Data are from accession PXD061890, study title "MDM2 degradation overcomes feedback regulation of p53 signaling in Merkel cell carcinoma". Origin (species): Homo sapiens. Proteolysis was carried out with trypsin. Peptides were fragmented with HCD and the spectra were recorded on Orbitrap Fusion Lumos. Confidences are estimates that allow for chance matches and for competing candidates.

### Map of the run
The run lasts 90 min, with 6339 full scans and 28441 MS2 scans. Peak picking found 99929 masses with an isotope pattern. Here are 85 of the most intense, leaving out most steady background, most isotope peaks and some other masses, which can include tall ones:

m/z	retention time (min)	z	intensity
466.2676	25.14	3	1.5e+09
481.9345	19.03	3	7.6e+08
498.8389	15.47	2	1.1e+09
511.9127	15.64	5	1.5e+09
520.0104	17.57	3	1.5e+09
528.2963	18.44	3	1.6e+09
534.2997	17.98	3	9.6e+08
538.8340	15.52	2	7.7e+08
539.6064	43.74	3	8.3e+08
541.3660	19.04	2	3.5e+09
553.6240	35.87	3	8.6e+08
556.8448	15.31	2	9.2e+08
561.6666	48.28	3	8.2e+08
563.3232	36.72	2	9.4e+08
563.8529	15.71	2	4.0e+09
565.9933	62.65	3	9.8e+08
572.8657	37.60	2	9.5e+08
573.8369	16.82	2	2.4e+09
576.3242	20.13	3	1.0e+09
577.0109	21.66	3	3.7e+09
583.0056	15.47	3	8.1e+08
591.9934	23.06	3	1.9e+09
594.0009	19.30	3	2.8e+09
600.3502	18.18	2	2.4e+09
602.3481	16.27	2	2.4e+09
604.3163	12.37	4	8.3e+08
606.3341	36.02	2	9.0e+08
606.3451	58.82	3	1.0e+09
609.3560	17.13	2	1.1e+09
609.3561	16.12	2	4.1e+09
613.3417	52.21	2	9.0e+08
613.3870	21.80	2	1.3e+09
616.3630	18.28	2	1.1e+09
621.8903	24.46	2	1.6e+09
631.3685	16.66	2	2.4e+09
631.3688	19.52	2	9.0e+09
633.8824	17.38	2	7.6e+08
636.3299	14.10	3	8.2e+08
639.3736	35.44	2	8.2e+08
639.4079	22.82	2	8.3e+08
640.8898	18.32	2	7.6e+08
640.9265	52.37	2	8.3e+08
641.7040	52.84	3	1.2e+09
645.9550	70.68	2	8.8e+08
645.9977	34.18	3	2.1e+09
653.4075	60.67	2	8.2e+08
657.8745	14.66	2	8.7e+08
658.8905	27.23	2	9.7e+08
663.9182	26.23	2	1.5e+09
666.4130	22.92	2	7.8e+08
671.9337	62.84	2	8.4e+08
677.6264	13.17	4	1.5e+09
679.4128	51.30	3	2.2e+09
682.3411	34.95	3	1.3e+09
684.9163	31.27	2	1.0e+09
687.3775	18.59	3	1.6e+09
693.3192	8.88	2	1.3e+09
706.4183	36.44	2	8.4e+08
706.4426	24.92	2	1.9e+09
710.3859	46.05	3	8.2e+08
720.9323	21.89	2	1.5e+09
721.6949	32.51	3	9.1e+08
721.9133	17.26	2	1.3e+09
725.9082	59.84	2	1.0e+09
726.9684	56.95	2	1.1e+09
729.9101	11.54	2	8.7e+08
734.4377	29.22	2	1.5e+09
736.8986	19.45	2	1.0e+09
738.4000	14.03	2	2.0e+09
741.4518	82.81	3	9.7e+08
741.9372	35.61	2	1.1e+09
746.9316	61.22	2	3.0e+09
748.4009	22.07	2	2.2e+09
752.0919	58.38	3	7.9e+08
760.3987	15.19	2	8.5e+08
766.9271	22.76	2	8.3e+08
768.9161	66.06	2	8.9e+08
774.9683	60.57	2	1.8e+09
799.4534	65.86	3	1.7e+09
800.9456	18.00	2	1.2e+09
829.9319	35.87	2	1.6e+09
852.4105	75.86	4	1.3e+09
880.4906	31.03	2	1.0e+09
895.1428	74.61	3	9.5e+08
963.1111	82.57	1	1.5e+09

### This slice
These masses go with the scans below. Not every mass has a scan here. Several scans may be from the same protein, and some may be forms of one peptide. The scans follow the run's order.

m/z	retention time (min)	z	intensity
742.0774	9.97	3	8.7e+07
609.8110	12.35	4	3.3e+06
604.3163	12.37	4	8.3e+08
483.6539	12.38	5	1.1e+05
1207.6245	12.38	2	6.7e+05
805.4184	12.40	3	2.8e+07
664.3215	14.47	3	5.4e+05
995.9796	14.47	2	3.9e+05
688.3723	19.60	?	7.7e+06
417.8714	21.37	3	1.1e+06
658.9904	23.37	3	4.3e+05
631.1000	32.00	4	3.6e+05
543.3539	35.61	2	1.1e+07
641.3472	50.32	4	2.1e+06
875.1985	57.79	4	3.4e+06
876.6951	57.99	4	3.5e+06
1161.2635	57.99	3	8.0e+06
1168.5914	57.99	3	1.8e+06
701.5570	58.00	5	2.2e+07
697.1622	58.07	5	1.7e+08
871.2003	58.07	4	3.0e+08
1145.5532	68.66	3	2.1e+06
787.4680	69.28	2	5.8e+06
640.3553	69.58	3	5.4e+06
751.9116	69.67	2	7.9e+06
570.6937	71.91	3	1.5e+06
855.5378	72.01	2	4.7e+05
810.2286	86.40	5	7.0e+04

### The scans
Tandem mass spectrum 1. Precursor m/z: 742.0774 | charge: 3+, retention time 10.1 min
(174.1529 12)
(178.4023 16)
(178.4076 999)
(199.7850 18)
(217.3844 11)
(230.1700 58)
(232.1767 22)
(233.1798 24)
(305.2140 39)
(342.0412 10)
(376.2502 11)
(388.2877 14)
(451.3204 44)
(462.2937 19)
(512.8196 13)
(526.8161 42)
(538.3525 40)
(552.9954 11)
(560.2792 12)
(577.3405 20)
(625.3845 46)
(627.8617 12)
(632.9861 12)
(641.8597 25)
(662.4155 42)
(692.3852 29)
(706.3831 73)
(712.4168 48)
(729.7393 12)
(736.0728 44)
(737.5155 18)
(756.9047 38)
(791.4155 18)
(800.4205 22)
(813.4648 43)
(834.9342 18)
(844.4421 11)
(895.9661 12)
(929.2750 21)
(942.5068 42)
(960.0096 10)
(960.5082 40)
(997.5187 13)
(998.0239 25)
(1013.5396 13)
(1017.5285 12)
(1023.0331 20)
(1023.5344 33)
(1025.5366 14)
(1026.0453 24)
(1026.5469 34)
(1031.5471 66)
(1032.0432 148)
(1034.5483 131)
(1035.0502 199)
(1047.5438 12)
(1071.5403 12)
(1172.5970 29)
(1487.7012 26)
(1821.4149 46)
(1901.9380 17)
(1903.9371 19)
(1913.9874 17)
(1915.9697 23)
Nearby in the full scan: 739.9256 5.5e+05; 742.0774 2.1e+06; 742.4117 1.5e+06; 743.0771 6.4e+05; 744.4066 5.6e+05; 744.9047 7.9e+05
Labelled peaks: 305.2140 is cleaved tag | 451.3204 is y1 | 462.2937 is b3++ | 526.8161 is b4++ | 538.3525 is y2 | 577.3405 is b5++ | 625.3845 is y3 | 641.8597 is b6++ | 706.3831 is b7++ | 712.4168 is y4 | 736.0728 is prec-H2O+++ | 737.5155 is b1 | 756.9047 is b8++ | 791.4155 is b9-H2O++ | 800.4205 is b9++ | 813.4648 is y5 | 834.9342 is b10-H2O++ | 942.5068 is y6 | 1071.5403 is y7 | 1172.5970 is y8 | 1487.7012 is y11
Sequence: (tmtpro)-K(tmtpro)GEETEETSSSK(tmtpro)
Confidence in the match: firm, 99%
Source protein: Craniofacial development protein 1 (CFDP1, Q9UEE9)

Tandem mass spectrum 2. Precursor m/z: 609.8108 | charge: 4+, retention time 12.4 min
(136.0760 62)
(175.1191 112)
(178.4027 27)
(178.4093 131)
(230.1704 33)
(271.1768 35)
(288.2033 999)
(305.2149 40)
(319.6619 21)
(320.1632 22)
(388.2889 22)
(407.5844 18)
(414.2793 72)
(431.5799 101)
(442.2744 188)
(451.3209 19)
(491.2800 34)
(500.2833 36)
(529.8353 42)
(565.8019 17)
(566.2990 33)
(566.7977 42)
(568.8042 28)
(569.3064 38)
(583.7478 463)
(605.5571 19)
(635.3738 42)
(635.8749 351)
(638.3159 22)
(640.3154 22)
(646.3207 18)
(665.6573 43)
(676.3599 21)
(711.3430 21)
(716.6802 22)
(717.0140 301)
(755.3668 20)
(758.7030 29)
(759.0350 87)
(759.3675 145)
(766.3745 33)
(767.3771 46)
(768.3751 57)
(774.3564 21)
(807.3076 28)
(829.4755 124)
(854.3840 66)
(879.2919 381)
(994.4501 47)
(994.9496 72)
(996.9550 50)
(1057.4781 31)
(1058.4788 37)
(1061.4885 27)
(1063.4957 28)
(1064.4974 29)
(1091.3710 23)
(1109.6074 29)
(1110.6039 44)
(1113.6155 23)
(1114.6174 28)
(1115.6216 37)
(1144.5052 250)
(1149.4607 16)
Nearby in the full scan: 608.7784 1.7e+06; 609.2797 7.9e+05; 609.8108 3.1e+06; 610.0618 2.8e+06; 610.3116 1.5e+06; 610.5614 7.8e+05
Labelled peaks: 175.1191 is y1 | 271.1768 is y2-NH3 | 288.2033 is y2 | 305.2149 is cleaved tag | 414.2793 is a1 | 442.2744 is b1 | 500.2833 is y4 | 529.8353 is b4++ | 583.7478 is y10++ | 605.5571 is prec-NH3++++ | 635.8749 is b6++ | 646.3207 is b12+++ | 665.6573 is y15+++ | 717.0140 is b14+++ | 774.3564 is y6 | 829.4755 is int(PSK(tmtpro)PD) | 1149.4607 is y10-NH3
Sequence: (tmtpro)-HPSK(tmtpro)PDPSGEC(cam)NPDLR + a sodium ion in place of a proton (+21.982 Da) (site open)
Confidence in the match: tentative, 40%
Source protein: Histone-binding protein RBBP4 (RBBP4, Q09028), if the peptide is right

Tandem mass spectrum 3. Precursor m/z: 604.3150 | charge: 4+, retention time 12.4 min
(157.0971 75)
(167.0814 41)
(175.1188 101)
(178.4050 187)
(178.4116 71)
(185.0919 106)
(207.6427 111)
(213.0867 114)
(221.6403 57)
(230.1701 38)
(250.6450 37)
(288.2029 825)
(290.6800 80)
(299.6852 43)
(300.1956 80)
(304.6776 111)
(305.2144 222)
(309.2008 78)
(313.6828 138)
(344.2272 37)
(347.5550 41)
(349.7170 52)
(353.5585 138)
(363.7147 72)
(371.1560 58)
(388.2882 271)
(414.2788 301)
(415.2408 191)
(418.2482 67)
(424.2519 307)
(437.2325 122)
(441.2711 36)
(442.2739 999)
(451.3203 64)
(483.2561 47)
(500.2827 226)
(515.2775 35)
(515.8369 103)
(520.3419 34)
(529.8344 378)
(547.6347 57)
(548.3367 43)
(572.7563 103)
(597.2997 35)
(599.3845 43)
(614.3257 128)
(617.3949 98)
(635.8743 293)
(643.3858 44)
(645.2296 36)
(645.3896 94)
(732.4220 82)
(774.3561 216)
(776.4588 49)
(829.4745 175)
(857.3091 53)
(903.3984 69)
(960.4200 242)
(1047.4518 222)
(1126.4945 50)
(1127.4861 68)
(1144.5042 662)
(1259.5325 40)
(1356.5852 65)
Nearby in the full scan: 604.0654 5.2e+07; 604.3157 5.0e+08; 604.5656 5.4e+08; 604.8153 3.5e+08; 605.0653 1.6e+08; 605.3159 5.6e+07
Labelled peaks: 157.0971 is int(PS-CO) | 167.0814 is int(PS-H2O) | 175.1188 is y1 | 185.0919 is int(PS) | 213.0867 is int(PD) | 221.6403 is b1++ | 250.6450 is y4++ | 288.2029 is y2 | 304.6776 is b3-H2O++ | 305.2144 is cleaved tag | 313.6828 is b3++ | 353.5585 is b4+++ | 371.1560 is int(PSGE) | 414.2788 is a1 | 424.2519 is b6+++ | 442.2739 is b1 | 483.2561 is y4-NH3 | 500.2827 is y4 | 520.3419 is int(SK(tmtpro)) | 529.8344 is b4++ | 547.6347 is b10+++ | 572.7563 is y10++ | 597.2997 is y5-NH3 | 599.3845 is int(PSK(tmtpro)-H2O) | 614.3257 is y5 | 617.3949 is int(PSK(tmtpro)) | 635.8743 is b6++ | 645.2296 is int(PSGEC(cam)N) | 645.3896 is int(K(tmtpro)PD) | 732.4220 is int(SK(tmtpro)PD) | 774.3561 is y6 | 829.4745 is int(PSK(tmtpro)PD) | 903.3984 is y7 | 960.4200 is y8 | 1047.4518 is y9 | 1126.4945 is y10-H2O | 1127.4861 is y10-NH3 | 1144.5042 is y10 | 1259.5325 is y11 | 1356.5852 is y12
Sequence: (tmtpro)-HPSK(tmtpro)PDPSGEC(cam)NPDLR
Confidence in the match: firm, 99%
Source protein: Histone-binding protein RBBP4 (RBBP4, Q09028)

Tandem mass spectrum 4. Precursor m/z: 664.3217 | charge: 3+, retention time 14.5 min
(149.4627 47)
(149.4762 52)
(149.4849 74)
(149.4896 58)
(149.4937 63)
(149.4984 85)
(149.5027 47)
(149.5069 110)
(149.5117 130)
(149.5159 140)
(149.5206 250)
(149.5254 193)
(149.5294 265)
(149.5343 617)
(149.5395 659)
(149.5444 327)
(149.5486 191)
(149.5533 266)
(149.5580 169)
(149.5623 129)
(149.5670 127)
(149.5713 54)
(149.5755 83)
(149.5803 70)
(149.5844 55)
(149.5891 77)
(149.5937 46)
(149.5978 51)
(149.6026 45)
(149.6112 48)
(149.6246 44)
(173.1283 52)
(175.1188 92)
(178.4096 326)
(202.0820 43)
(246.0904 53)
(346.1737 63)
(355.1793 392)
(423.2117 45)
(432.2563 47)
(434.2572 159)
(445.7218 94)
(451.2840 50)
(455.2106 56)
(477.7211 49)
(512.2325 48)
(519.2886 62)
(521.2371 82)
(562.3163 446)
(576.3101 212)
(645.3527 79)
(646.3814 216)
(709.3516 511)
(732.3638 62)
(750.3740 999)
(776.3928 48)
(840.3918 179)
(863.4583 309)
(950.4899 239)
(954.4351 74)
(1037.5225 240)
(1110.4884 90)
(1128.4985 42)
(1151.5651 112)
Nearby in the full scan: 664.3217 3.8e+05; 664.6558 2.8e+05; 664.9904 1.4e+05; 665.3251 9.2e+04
Labelled peaks: 175.1188 is y1 | 202.0820 is int(GSG) | 432.2563 is y4 | 434.2572 is b1 | 519.2886 is y5 | 562.3163 is b2 | 576.3101 is y6 | 645.3527 is b3-CH4SO | 709.3516 is b3 | 732.3638 is y8-H2O | 750.3740 is y8 | 776.3928 is b4-CH4SO | 840.3918 is b4 | 863.4583 is y9 | 950.4899 is y10 | 954.4351 is b5 | 1037.5225 is y11 | 1110.4884 is b7-H2O | 1128.4985 is b7 | 1151.5651 is y12
Sequence: (tmtpro)-EQM(ox)MNSSISSGSGSLR
Confidence in the match: firm, 99%
Source protein: Disks large homolog 1 (DLG1, Q12959)

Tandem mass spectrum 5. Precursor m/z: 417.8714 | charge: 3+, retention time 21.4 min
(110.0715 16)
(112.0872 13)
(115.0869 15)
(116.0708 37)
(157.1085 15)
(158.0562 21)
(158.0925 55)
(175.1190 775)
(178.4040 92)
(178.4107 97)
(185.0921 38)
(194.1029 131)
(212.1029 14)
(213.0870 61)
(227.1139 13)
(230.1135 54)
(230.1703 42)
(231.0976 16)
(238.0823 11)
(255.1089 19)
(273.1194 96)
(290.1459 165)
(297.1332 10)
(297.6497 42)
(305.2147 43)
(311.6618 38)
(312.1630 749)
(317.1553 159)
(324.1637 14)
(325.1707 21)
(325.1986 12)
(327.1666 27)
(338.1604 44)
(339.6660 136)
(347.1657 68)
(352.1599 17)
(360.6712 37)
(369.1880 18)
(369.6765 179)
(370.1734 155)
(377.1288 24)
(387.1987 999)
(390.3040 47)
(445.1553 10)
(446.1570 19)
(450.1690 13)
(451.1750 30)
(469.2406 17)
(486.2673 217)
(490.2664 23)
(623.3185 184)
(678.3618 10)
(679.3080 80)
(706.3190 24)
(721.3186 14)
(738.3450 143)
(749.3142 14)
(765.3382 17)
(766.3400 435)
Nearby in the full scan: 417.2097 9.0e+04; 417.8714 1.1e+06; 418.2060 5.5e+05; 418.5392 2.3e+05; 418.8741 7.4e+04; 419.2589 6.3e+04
Labelled peaks: nothing assigned
Sequence: no reliable match

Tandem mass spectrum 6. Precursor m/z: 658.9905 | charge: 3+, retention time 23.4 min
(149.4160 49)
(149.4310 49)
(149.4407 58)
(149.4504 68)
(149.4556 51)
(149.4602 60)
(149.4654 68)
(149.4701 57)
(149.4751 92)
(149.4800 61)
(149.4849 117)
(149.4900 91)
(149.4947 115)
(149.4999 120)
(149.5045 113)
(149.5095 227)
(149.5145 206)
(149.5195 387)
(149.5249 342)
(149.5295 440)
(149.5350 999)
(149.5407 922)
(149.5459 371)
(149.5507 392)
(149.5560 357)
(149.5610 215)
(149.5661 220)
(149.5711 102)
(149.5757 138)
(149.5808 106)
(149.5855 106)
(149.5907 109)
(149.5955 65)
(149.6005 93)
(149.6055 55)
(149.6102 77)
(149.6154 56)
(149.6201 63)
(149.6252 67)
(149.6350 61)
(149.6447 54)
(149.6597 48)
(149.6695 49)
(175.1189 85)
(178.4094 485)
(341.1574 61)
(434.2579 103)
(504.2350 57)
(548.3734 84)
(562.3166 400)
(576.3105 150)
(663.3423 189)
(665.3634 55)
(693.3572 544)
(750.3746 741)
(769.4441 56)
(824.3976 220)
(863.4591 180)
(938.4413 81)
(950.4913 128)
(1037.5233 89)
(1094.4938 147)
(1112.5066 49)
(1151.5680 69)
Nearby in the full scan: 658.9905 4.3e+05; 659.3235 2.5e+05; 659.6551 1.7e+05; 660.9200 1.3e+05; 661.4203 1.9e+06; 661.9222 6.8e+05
Compared with scan 4, the neutral mass is about 15.99 Da lighter. Recurring here: scan 4's b2, y1, y6, y8, y9, y10, y11 and y12. Shifted by that mass: scan 4's b3 to 693.3572, b4 to 824.3976, b5 to 938.4413, b7 to 1112.5066.
Labelled peaks: 175.1189 is y1 | 434.2579 is b1 | 562.3166 is b2 | 576.3105 is y6 | 663.3423 is y7 | 665.3634 is a3 | 693.3572 is b3 | 750.3746 is y8 | 824.3976 is b4 | 863.4591 is y9 | 938.4413 is b5 | 950.4913 is y10 | 1037.5233 is y11 | 1094.4938 is b7-H2O | 1112.5066 is b7 | 1151.5680 is y12
Sequence: (tmtpro)-EQMMNSSISSGSGSLR
Confidence in the match: firm, 99%
Source protein: Disks large homolog 1 (DLG1, Q12959)

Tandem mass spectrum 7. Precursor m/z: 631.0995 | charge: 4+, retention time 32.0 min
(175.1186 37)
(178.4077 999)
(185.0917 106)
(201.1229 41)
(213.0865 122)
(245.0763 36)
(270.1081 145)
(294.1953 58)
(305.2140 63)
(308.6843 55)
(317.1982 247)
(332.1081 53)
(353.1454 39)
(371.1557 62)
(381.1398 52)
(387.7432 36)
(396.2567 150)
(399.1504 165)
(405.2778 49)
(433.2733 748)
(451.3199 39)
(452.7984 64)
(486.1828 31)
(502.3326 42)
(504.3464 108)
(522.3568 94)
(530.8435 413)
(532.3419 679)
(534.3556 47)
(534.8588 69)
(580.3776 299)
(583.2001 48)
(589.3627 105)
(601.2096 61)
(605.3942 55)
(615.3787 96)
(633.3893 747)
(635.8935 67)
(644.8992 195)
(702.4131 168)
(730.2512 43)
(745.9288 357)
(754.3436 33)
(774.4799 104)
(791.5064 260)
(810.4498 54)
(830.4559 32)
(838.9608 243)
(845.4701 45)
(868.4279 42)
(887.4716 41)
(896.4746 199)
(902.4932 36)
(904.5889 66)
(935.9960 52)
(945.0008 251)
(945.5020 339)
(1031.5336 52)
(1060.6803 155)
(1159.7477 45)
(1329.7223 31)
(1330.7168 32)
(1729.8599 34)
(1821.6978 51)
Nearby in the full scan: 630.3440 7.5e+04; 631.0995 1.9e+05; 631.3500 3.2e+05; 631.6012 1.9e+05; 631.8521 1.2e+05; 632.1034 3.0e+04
Labelled peaks: 175.1186 is y1 | 185.0917 is int(PS) | 201.1229 is int(VT) | 213.0865 is int(PD) | 245.0763 is int(DE) | 270.1081 is int(PDG) | 305.2140 is cleaved tag | 332.1081 is int(ESD) | 371.1557 is int(TPDG) | 387.7432 is y4-NH3++ | 396.2567 is y4++ | 399.1504 is int(PDGE) | 405.2778 is a1 | 433.2733 is b1 | 452.7984 is y5++ | 486.1828 is int(PDGES) | 502.3326 is y6++ | 504.3464 is a2 | 530.8435 is y7++ | 532.3419 is b2 | 580.3776 is y8++ | 601.2096 is int(PDGESD) | 605.3942 is a3 | 615.3787 is b3-H2O | 633.3893 is b3 | 635.8935 is y9-H2O++ | 644.8992 is y9++ | 702.4131 is y10++ | 745.9288 is y11++ | 774.4799 is y4-NH3 | 791.5064 is y4 | 810.4498 is y12++ | 838.9608 is y13++ | 845.4701 is b5 | 887.4716 is y14-H2O++ | 896.4746 is y14++ | 902.4932 is b6 | 904.5889 is y5 | 935.9960 is y15-H2O++ | 945.0008 is y15++ | 945.5020 is y15++ M+1 | 1031.5336 is b7 | 1060.6803 is y7 | 1159.7477 is y8
Sequence: (tmtpro)-QVTPDGESDEVGVIPSK(tmtpro)R
Confidence in the match: firm, 99%
Source protein: Disks large homolog 1 (DLG1, Q12959)

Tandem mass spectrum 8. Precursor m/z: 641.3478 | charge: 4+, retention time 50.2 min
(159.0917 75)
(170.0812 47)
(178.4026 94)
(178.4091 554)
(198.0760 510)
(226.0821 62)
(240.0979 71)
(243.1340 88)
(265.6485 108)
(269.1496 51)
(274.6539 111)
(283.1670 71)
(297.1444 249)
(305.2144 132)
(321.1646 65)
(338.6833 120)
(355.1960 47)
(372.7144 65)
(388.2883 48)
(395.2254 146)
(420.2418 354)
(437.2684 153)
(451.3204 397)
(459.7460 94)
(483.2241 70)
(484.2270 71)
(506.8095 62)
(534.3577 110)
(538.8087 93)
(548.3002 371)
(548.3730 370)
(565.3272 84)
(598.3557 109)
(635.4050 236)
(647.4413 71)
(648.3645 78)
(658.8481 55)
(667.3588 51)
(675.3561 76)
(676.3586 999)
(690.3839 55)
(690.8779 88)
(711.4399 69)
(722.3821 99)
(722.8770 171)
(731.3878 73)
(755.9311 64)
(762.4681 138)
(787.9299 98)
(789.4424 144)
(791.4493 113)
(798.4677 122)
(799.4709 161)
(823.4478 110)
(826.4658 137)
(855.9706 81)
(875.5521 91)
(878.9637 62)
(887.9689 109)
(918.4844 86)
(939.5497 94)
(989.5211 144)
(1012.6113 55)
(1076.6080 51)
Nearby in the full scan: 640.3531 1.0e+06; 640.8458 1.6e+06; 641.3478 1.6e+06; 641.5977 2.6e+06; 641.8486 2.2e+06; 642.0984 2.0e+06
Labelled peaks: nothing assigned
Sequence: unassigned

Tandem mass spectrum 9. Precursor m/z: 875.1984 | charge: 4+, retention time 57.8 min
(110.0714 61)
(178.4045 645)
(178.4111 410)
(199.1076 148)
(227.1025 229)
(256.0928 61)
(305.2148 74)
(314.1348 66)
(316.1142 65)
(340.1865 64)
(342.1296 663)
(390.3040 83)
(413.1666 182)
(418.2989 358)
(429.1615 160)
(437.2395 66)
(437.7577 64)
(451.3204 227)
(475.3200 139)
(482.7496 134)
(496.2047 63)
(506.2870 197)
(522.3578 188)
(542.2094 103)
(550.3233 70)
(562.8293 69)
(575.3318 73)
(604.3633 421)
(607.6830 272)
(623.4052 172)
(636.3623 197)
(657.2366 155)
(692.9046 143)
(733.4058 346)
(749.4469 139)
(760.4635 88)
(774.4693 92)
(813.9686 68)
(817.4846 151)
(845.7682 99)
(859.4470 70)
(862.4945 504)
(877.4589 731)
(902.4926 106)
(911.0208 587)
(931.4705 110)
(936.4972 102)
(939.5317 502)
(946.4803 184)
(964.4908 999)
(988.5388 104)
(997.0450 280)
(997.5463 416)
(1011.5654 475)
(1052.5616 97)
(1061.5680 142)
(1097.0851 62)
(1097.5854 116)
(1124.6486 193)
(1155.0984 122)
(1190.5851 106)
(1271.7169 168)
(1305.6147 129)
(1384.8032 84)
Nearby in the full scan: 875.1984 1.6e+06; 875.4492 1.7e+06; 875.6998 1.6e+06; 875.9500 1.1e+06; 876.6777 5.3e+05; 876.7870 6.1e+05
Labelled peaks: nothing assigned
Sequence: unknown

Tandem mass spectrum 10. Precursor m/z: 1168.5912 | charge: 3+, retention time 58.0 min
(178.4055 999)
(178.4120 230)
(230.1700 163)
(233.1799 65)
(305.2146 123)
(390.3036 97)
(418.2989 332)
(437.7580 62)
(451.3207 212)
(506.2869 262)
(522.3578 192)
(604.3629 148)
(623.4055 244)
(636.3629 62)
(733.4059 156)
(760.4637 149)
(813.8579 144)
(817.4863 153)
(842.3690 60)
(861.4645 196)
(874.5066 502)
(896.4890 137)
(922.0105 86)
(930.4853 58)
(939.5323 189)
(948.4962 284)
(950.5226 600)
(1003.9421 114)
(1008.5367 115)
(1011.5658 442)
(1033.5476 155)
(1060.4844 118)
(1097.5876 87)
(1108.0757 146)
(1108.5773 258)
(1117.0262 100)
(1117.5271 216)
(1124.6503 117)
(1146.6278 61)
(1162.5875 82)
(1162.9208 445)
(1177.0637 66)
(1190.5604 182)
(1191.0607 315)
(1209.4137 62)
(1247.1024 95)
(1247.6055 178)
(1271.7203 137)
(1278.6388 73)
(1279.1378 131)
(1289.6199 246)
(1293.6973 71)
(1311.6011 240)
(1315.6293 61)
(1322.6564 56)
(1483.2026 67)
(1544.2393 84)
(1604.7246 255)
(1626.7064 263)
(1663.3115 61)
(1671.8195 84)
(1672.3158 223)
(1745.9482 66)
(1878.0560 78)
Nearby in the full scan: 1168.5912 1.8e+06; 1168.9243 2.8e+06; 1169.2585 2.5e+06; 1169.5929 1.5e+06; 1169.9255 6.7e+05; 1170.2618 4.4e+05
Labelled peaks: 305.2146 is cleaved tag | 390.3036 is a1 | 418.2989 is b1 | 437.7580 is y6++ | 451.3207 is y1 | 506.2869 is y7++ | 522.3578 is y2 | 604.3629 is b3 | 623.4055 is y3 | 636.3629 is y9++ | 733.4059 is b4 | 760.4637 is y4 | 817.4863 is y5 | 861.4645 is b5 | 874.5066 is y6 | 922.0105 is y14++ | 930.4853 is b6-H2O | 948.4962 is b6 | 950.5226 is y15++ | 1011.5658 is y7 | 1108.0757 is y18++ | 1108.5773 is y18++ M+1 | 1124.6503 is y8 | 1162.5875 is prec-H2O+++ | 1162.9208 is prec-NH3+++ | 1271.7203 is y9 | 1278.6388 is y21++ | 1279.1378 is y21++ M+1 | 1289.6199 is b9 | 1315.6293 is b21++ | 1483.2026 is b25-NH3++ | 1604.7246 is b12
Sequence: (tmtpro)-IGEEQSPEDAEDGPPELLFIHGGHTAK(tmtpro) with a sodium ion in place of a proton (+21.982 Da); the site is not settled
Confidence in the match: good, 90%
Source protein: Histone-binding protein RBBP4 (RBBP4, Q09028)

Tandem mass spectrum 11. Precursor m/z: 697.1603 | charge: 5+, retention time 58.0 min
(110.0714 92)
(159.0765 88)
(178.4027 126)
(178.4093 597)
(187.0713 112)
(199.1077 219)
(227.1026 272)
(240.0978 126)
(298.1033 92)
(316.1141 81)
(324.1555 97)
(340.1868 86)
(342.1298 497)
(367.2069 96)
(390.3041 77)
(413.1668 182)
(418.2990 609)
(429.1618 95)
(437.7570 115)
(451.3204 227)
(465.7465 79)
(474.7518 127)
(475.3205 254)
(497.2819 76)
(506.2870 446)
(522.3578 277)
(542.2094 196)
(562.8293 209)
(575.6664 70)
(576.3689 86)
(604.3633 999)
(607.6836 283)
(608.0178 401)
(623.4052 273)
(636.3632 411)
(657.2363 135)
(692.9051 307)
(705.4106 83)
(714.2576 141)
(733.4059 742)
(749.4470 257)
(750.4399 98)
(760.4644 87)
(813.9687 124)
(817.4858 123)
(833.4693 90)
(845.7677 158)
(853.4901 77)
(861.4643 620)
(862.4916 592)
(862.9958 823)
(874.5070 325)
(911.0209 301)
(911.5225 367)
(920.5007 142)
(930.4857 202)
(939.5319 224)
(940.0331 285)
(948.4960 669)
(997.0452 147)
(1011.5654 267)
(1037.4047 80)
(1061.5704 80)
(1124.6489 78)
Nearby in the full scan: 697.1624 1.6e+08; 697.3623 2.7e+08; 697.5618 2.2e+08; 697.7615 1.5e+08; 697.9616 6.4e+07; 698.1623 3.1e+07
Relative to scan 10, this peptide measures about 21.99 Da lighter. Recurring here: scan 10's y4, y5, y6, y6++, y7, y7++, y8 and y9++. Shifted by that mass, divided by the ion's charge: that scan's y14++ to 911.0209, y15++ to 939.5319.
Labelled peaks: 110.0714 is imm(H) | 159.0765 is int(GE-CO) | 187.0713 is int(GE) | 199.1077 is int(PE-CO) | 227.1026 is int(PE) | 298.1033 is int(GEE-H2O) | 316.1141 is int(GEE) | 324.1555 is int(PPE) | 340.1868 is int(PEL) | 342.1298 is int(PED) | 390.3041 is a1 | 413.1668 is int(PEDA) | 418.2990 is b1 | 429.1618 is int(SPED) | 437.7570 is y6++ | 451.3204 is y1 | 475.3205 is b2 | 497.2819 is y7-H2O++ | 506.2870 is y7++ | 522.3578 is y2 | 542.2094 is int(PEDAE) | 562.8293 is y8++ | 576.3689 is a3 | 604.3633 is b3 | 607.6836 is y14+++ | 608.0178 is y14+++ M+1 | 623.4052 is y3 | 636.3632 is y9++ | 657.2363 is int(PEDAED) | 692.9051 is y10++ | 705.4106 is a4 | 733.4059 is b4 | 749.4470 is y11++ | 760.4644 is y4 | 813.9687 is y12++ | 817.4858 is y5 | 833.4693 is a5 | 853.4901 is y13-H2O++ | 861.4643 is b5 | 862.4916 is y13++ | 862.9958 is y13++ M+1 | 874.5070 is y6 | 911.0209 is y14++ | 911.5225 is y14++ M+1 | 920.5007 is a6 | 930.4857 is b6-H2O | 939.5319 is y15++ | 940.0331 is y15++ M+1 | 948.4960 is b6 | 997.0452 is y16++ | 1011.5654 is y7 | 1061.5704 is y17++ | 1124.6489 is y8
Sequence: (tmtpro)-IGEEQSPEDAEDGPPELLFIHGGHTAK(tmtpro)
Confidence in the match: firm, 99%
Source protein: Histone-binding protein RBBP4 (RBBP4, Q09028)

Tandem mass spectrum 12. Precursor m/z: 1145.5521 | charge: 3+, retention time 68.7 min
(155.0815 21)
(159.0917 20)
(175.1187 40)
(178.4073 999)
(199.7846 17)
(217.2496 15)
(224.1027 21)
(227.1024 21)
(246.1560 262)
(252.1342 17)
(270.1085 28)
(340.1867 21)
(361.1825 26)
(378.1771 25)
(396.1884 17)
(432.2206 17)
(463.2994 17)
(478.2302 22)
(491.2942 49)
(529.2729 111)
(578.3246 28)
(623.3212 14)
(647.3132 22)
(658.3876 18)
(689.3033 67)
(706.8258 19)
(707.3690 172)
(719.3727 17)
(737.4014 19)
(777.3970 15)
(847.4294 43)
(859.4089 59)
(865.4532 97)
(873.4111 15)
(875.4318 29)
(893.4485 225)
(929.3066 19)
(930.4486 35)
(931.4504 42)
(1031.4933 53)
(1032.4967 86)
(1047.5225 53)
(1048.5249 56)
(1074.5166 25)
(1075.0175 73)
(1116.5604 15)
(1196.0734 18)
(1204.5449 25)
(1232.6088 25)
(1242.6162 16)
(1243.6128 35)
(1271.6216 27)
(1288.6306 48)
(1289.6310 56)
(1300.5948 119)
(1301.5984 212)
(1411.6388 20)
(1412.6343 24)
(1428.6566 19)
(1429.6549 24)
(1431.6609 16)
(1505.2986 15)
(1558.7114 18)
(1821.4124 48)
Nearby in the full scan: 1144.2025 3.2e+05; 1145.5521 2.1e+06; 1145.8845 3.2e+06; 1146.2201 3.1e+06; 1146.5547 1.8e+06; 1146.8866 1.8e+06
Labelled peaks: 159.0917 is imm(W) | 175.1187 is y1 | 246.1560 is y2 | 252.1342 is int(PGP) | 270.1085 is int(PGD) | 340.1867 is int(PEL) | 361.1825 is y3 | 396.1884 is int(PGPSG) | 432.2206 is y4 | 463.2994 is a1 | 478.2302 is int(PPGPE) | 491.2942 is b1 | 529.2729 is y5 | 578.3246 is b2 | 689.3033 is y6 | 707.3690 is b3 | 859.4089 is y8 | 865.4532 is a4 | 875.4318 is b4-H2O | 893.4485 is b4 | 930.4486 is y9 | 1031.4933 is y10 | 1047.5225 is b6 | 1048.5249 is b6 M+1 | 1288.6306 is b9 | 1289.6310 is b9 M+1 | 1300.5948 is y13 | 1411.6388 is y14-NH3 | 1412.6343 is y14-NH3 M+1 | 1428.6566 is y14 | 1429.6549 is y14 M+1
Sequence: (tmtpro)-WSEWPGPSGPPGPELQQPGDTAGLC(cam)PADAR
Confidence in the match: firm, 99%
Source protein: PIDD1 alternative open reading frame protein (PIDD1, C0HMD6)

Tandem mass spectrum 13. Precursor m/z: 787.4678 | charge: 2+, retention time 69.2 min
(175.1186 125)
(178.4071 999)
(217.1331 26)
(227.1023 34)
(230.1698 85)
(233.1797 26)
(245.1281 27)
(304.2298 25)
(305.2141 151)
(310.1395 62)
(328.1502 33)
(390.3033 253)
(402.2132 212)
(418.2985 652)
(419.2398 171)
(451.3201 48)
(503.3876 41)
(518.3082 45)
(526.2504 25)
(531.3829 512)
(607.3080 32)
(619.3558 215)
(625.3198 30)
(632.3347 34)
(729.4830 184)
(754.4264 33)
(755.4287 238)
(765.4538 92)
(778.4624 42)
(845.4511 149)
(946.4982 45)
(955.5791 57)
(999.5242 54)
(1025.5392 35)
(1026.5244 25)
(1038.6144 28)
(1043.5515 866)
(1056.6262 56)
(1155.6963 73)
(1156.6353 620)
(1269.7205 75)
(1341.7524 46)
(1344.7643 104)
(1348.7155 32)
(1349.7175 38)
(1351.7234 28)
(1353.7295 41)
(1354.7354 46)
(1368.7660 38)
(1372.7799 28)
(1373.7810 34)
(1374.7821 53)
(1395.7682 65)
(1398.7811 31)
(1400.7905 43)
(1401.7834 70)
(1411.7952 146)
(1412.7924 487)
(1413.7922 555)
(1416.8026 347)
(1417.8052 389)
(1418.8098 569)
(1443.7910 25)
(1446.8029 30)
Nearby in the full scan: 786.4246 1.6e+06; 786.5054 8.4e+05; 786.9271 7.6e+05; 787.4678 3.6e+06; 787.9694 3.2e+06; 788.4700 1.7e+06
Labelled peaks: 175.1186 is y1 | 217.1331 is int(PF-CO) | 227.1023 is int(PE) | 245.1281 is int(PF) | 305.2141 is cleaved tag | 310.1395 is int(TPE-H2O) | 328.1502 is int(TPE) | 390.3033 is a1 | 402.2132 is y3-NH3 | 418.2985 is b1 | 419.2398 is y3 | 503.3876 is a2 | 518.3082 is y4 | 526.2504 is int(PTPET) | 531.3829 is b2 | 619.3558 is y5 | 625.3198 is int(PTPETV) | 729.4830 is b4 | 778.4624 is prec-H2O++ | 845.4511 is y7 | 946.4982 is y8 | 955.5791 is b6 | 1025.5392 is y9-H2O | 1026.5244 is y9-NH3 | 1038.6144 is b7-H2O | 1043.5515 is y9 | 1056.6262 is b7 | 1155.6963 is b8 | 1156.6353 is y10
Sequence: (tmtpro)-ILPTPETVPFR
Confidence in the match: firm, 99%
Source protein: Serine-protein kinase ATM (ATM, Q13315)

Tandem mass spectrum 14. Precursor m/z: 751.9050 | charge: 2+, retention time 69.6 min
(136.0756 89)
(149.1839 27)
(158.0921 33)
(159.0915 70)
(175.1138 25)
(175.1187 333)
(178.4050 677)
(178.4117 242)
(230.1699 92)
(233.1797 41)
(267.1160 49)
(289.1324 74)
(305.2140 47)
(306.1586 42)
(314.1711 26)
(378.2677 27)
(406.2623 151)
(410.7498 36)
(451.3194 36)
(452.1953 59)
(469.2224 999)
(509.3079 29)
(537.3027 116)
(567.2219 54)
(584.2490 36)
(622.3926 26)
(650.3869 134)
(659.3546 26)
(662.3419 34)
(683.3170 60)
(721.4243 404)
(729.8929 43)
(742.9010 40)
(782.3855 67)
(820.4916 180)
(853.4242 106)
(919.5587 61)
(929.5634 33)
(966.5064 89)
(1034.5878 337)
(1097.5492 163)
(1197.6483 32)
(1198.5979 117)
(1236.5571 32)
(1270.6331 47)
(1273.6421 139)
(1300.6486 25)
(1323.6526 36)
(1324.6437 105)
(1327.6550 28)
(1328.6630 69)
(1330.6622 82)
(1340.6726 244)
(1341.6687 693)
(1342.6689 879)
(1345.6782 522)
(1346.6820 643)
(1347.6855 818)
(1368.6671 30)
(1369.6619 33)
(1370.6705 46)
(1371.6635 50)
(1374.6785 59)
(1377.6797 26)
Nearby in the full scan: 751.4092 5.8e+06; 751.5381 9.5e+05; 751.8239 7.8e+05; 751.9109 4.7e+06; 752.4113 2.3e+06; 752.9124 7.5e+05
Labelled peaks: 136.0756 is imm(Y) | 158.0921 is y1-NH3 | 175.1187 is y1 | 289.1324 is y2-NH3 | 305.2140 is cleaved tag | 306.1586 is y2 | 314.1711 is int(VVD) | 378.2677 is a1 | 406.2623 is b1 | 452.1953 is y3-NH3 | 469.2224 is y3 | 509.3079 is a2 | 537.3027 is b2 | 567.2219 is y4-NH3 | 584.2490 is y4 | 622.3926 is a3 | 650.3869 is b3 | 683.3170 is y5 | 721.4243 is b4 | 742.9010 is prec-H2O++ | 782.3855 is y6 | 820.4916 is b5 | 853.4242 is y7 | 919.5587 is b6 | 966.5064 is y8 | 1034.5878 is b7 | 1097.5492 is y9 | 1197.6483 is b8
Sequence: (tmtpro)-TMLAVVDYMR
Confidence in the match: firm, 99%
Source protein: Serine-protein kinase ATM (ATM, Q13315)

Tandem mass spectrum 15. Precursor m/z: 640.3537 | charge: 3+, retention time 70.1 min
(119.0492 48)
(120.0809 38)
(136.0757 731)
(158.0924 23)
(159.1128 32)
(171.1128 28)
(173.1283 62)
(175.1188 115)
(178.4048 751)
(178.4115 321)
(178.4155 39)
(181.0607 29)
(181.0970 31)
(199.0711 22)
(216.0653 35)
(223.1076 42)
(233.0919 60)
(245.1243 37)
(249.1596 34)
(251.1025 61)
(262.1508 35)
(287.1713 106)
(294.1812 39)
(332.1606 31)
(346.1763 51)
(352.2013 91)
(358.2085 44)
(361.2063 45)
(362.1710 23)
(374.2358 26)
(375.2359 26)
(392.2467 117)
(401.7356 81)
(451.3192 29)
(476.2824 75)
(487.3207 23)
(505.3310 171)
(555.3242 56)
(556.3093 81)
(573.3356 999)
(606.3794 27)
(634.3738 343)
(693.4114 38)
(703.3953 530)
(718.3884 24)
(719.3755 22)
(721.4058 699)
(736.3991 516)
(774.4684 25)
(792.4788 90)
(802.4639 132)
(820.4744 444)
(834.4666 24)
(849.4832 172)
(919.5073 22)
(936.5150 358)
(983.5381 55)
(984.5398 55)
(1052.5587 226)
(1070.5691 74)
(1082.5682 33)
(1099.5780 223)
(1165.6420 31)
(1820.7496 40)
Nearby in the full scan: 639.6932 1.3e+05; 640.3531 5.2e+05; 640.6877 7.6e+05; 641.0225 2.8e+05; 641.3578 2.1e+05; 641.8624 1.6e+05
Labelled peaks: 136.0757 is imm(Y) | 158.0924 is y1-NH3 | 175.1188 is y1 | 223.1076 is int(YS-CO) | 233.0919 is int(YS-H2O) | 245.1243 is y2-NH3 | 251.1025 is int(YS) | 262.1508 is y2 | 287.1713 is y5++ | 358.2085 is y3-NH3 | 362.1710 is int(YPT) | 375.2359 is y3 | 392.2467 is b1 | 476.2824 is y4 | 487.3207 is b2-H2O | 505.3310 is b2 | 555.3242 is y5-H2O | 556.3093 is y5-NH3 | 573.3356 is y5 | 606.3794 is a3 | 634.3738 is b3 | 693.4114 is a4 | 703.3953 is b4-H2O | 718.3884 is y6-H2O | 719.3755 is y6-NH3 | 721.4058 is b4 | 736.3991 is y6 | 792.4788 is a5 | 802.4639 is b5-H2O | 820.4744 is b5 | 849.4832 is y7 | 936.5150 is y8 | 983.5381 is b6 | 984.5398 is b6 M+1 | 1052.5587 is b7-H2O | 1070.5691 is b7 | 1099.5780 is y9 | 1165.6420 is b8-H2O
Sequence: (tmtpro)-SLESVYSLYPTLSR
Confidence in the match: firm, 99%
Source protein: Serine-protein kinase ATM (ATM, Q13315)

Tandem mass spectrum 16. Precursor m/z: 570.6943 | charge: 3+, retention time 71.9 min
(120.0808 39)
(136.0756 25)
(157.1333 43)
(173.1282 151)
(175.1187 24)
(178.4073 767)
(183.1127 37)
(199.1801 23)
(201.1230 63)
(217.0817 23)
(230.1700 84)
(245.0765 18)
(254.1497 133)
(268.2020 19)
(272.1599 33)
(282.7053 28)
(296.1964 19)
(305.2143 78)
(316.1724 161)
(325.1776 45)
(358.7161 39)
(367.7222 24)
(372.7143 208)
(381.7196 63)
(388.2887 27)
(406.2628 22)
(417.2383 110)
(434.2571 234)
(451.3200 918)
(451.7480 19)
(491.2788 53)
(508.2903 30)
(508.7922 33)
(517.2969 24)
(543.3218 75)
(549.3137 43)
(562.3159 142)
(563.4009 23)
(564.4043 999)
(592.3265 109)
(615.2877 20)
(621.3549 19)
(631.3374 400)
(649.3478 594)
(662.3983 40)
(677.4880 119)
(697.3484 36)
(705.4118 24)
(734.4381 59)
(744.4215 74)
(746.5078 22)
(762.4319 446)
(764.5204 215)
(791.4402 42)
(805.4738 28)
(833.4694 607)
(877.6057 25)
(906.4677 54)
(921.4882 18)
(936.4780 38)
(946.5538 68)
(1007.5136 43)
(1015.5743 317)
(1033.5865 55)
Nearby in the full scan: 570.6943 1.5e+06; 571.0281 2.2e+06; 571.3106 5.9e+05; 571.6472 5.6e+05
Labelled peaks: 173.1282 is int(SL-CO) | 183.1127 is int(SL-H2O) | 201.1230 is int(SL) | 254.1497 is int(SLA-H2O) | 272.1599 is int(SLA) | 282.7053 is y2++ | 305.2143 is cleaved tag | 406.2628 is a1 | 434.2571 is b1 | 451.3200 is y1 | 562.3159 is b2 | 564.4043 is y2 | 621.3549 is a3 | 631.3374 is b3-H2O | 649.3478 is b3 | 677.4880 is y3 | 734.4381 is a4 | 744.4215 is b4-H2O | 746.5078 is y4-H2O | 762.4319 is b4 | 764.5204 is y4 | 805.4738 is a5 | 833.4694 is b5 | 877.6057 is y5 | 946.5538 is b6 | 1015.5743 is b7-H2O | 1033.5865 is b7
Sequence: (tmtpro)-EQSLALSILK(tmtpro)
Confidence in the match: firm, 99%
Source protein: Serine-protein kinase ATM (ATM, Q13315)

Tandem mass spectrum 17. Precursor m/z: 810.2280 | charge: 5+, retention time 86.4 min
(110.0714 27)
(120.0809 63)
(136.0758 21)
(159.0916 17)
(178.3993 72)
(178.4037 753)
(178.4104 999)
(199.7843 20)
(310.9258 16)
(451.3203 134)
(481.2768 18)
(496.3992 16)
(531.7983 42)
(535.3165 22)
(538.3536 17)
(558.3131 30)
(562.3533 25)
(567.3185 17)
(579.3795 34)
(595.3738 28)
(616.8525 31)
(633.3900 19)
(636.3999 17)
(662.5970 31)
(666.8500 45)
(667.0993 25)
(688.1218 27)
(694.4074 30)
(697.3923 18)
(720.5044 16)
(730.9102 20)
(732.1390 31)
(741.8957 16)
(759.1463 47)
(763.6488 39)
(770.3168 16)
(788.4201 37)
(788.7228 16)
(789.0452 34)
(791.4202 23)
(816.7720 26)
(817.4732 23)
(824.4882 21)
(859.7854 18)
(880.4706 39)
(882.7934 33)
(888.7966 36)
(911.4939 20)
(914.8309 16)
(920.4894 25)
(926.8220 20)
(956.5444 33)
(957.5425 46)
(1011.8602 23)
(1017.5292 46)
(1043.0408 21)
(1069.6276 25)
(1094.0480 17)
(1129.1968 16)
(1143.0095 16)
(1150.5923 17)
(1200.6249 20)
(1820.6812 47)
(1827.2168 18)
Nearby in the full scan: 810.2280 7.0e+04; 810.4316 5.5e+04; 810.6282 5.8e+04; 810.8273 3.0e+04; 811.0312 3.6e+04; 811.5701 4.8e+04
Labelled peaks: 110.0714 is imm(H) | 120.0809 is imm(F) | 159.0916 is imm(W) | 451.3203 is y1 | 481.2768 is b6++ | 531.7983 is b7++ | 558.3131 is b8-H2O++ | 562.3533 is y2-NH3 | 567.3185 is b8++ | 579.3795 is y2 | 616.8525 is b9++ | 694.4074 is y3 | 730.9102 is b11++ | 788.4201 is b12++ | 791.4202 is y4-H2O | 816.7720 is b19+++ | 824.4882 is b5 | 859.7854 is b20+++ | 880.4706 is y5 | 888.7966 is b21+++ | 1043.0408 is b16++
Sequence: (tmtpro)-TIFTGHTAVVEDVSWHLLHESLFGSVADDQK(tmtpro)
Confidence in the match: firm, 99%
Source protein: Histone-binding protein RBBP4 (RBBP4, Q09028)

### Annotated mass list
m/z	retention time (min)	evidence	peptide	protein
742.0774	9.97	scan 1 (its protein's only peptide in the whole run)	(tmtpro)-K(tmtpro)GEETEETSSSK(tmtpro)	CFDP1 (rests on one peptide)
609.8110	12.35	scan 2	(tmtpro)-HPSK(tmtpro)PDPSGEC(cam)NPDLR with a sodium ion in place of a proton (+21.982 Da); the site is not settled (only a guess)	RBBP4, if the peptide is right
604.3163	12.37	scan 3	(tmtpro)-HPSK(tmtpro)PDPSGEC(cam)NPDLR	RBBP4
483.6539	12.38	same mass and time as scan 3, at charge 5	(tmtpro)-HPSK(tmtpro)PDPSGEC(cam)NPDLR	RBBP4
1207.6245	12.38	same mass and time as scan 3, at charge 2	(tmtpro)-HPSK(tmtpro)PDPSGEC(cam)NPDLR	RBBP4
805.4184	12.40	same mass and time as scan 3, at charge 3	(tmtpro)-HPSK(tmtpro)PDPSGEC(cam)NPDLR	RBBP4
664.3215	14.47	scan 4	(tmtpro)-EQM(ox)MNSSISSGSGSLR	DLG1
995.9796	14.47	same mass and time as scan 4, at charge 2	(tmtpro)-EQM(ox)MNSSISSGSGSLR	DLG1
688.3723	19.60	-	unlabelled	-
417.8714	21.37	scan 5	unlabelled	-
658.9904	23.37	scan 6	(tmtpro)-EQMMNSSISSGSGSLR	DLG1
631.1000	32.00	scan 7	(tmtpro)-QVTPDGESDEVGVIPSK(tmtpro)R	DLG1
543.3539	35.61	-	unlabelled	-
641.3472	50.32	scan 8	unlabelled	-
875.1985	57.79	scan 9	unlabelled	-
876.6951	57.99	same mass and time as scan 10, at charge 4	(tmtpro)-IGEEQSPEDAEDGPPELLFIHGGHTAK(tmtpro), carrying a sodium ion in place of a proton (+21.982 Da) at an undetermined site	RBBP4
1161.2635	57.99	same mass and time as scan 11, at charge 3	(tmtpro)-IGEEQSPEDAEDGPPELLFIHGGHTAK(tmtpro)	RBBP4
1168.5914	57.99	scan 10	(tmtpro)-IGEEQSPEDAEDGPPELLFIHGGHTAK(tmtpro) plus a sodium ion in place of a proton (+21.982 Da), site not determined	RBBP4
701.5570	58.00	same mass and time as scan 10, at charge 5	(tmtpro)-IGEEQSPEDAEDGPPELLFIHGGHTAK(tmtpro) plus a sodium ion in place of a proton (+21.982 Da), site not determined	RBBP4
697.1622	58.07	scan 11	(tmtpro)-IGEEQSPEDAEDGPPELLFIHGGHTAK(tmtpro)	RBBP4
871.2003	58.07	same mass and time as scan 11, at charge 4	(tmtpro)-IGEEQSPEDAEDGPPELLFIHGGHTAK(tmtpro)	RBBP4
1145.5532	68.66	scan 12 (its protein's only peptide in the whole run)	(tmtpro)-WSEWPGPSGPPGPELQQPGDTAGLC(cam)PADAR	PIDD1 (rests on one peptide)
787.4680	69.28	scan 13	(tmtpro)-ILPTPETVPFR	ATM
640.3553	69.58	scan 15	(tmtpro)-SLESVYSLYPTLSR	ATM
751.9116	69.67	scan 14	(tmtpro)-TMLAVVDYMR	ATM
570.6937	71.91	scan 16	(tmtpro)-EQSLALSILK(tmtpro)	ATM
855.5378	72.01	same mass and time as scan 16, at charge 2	(tmtpro)-EQSLALSILK(tmtpro)	ATM
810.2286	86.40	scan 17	(tmtpro)-TIFTGHTAVVEDVSWHLLHESLFGSVADDQK(tmtpro)	RBBP4

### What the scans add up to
- Scans 3, 10, 11 and 17: 3 peptides of Histone-binding protein RBBP4 (RBBP4, Q09028). These scans cover residues 157-172, 221-251 and 350-376 of its 425 residues. Scan 2 may belong here too.
- Scans 4, 6 and 7: 2 peptides of Disks large homolog 1 (DLG1, Q12959). These scans cover residues 562-577 and 628-645 of its 904 residues.
- Scans 13, 14, 15 and 16: 4 peptides of Serine-protein kinase ATM (ATM, Q13315). These scans cover residues 1908-1917, 2162-2175, 2304-2313 and 2899-2909 of its 3056 residues.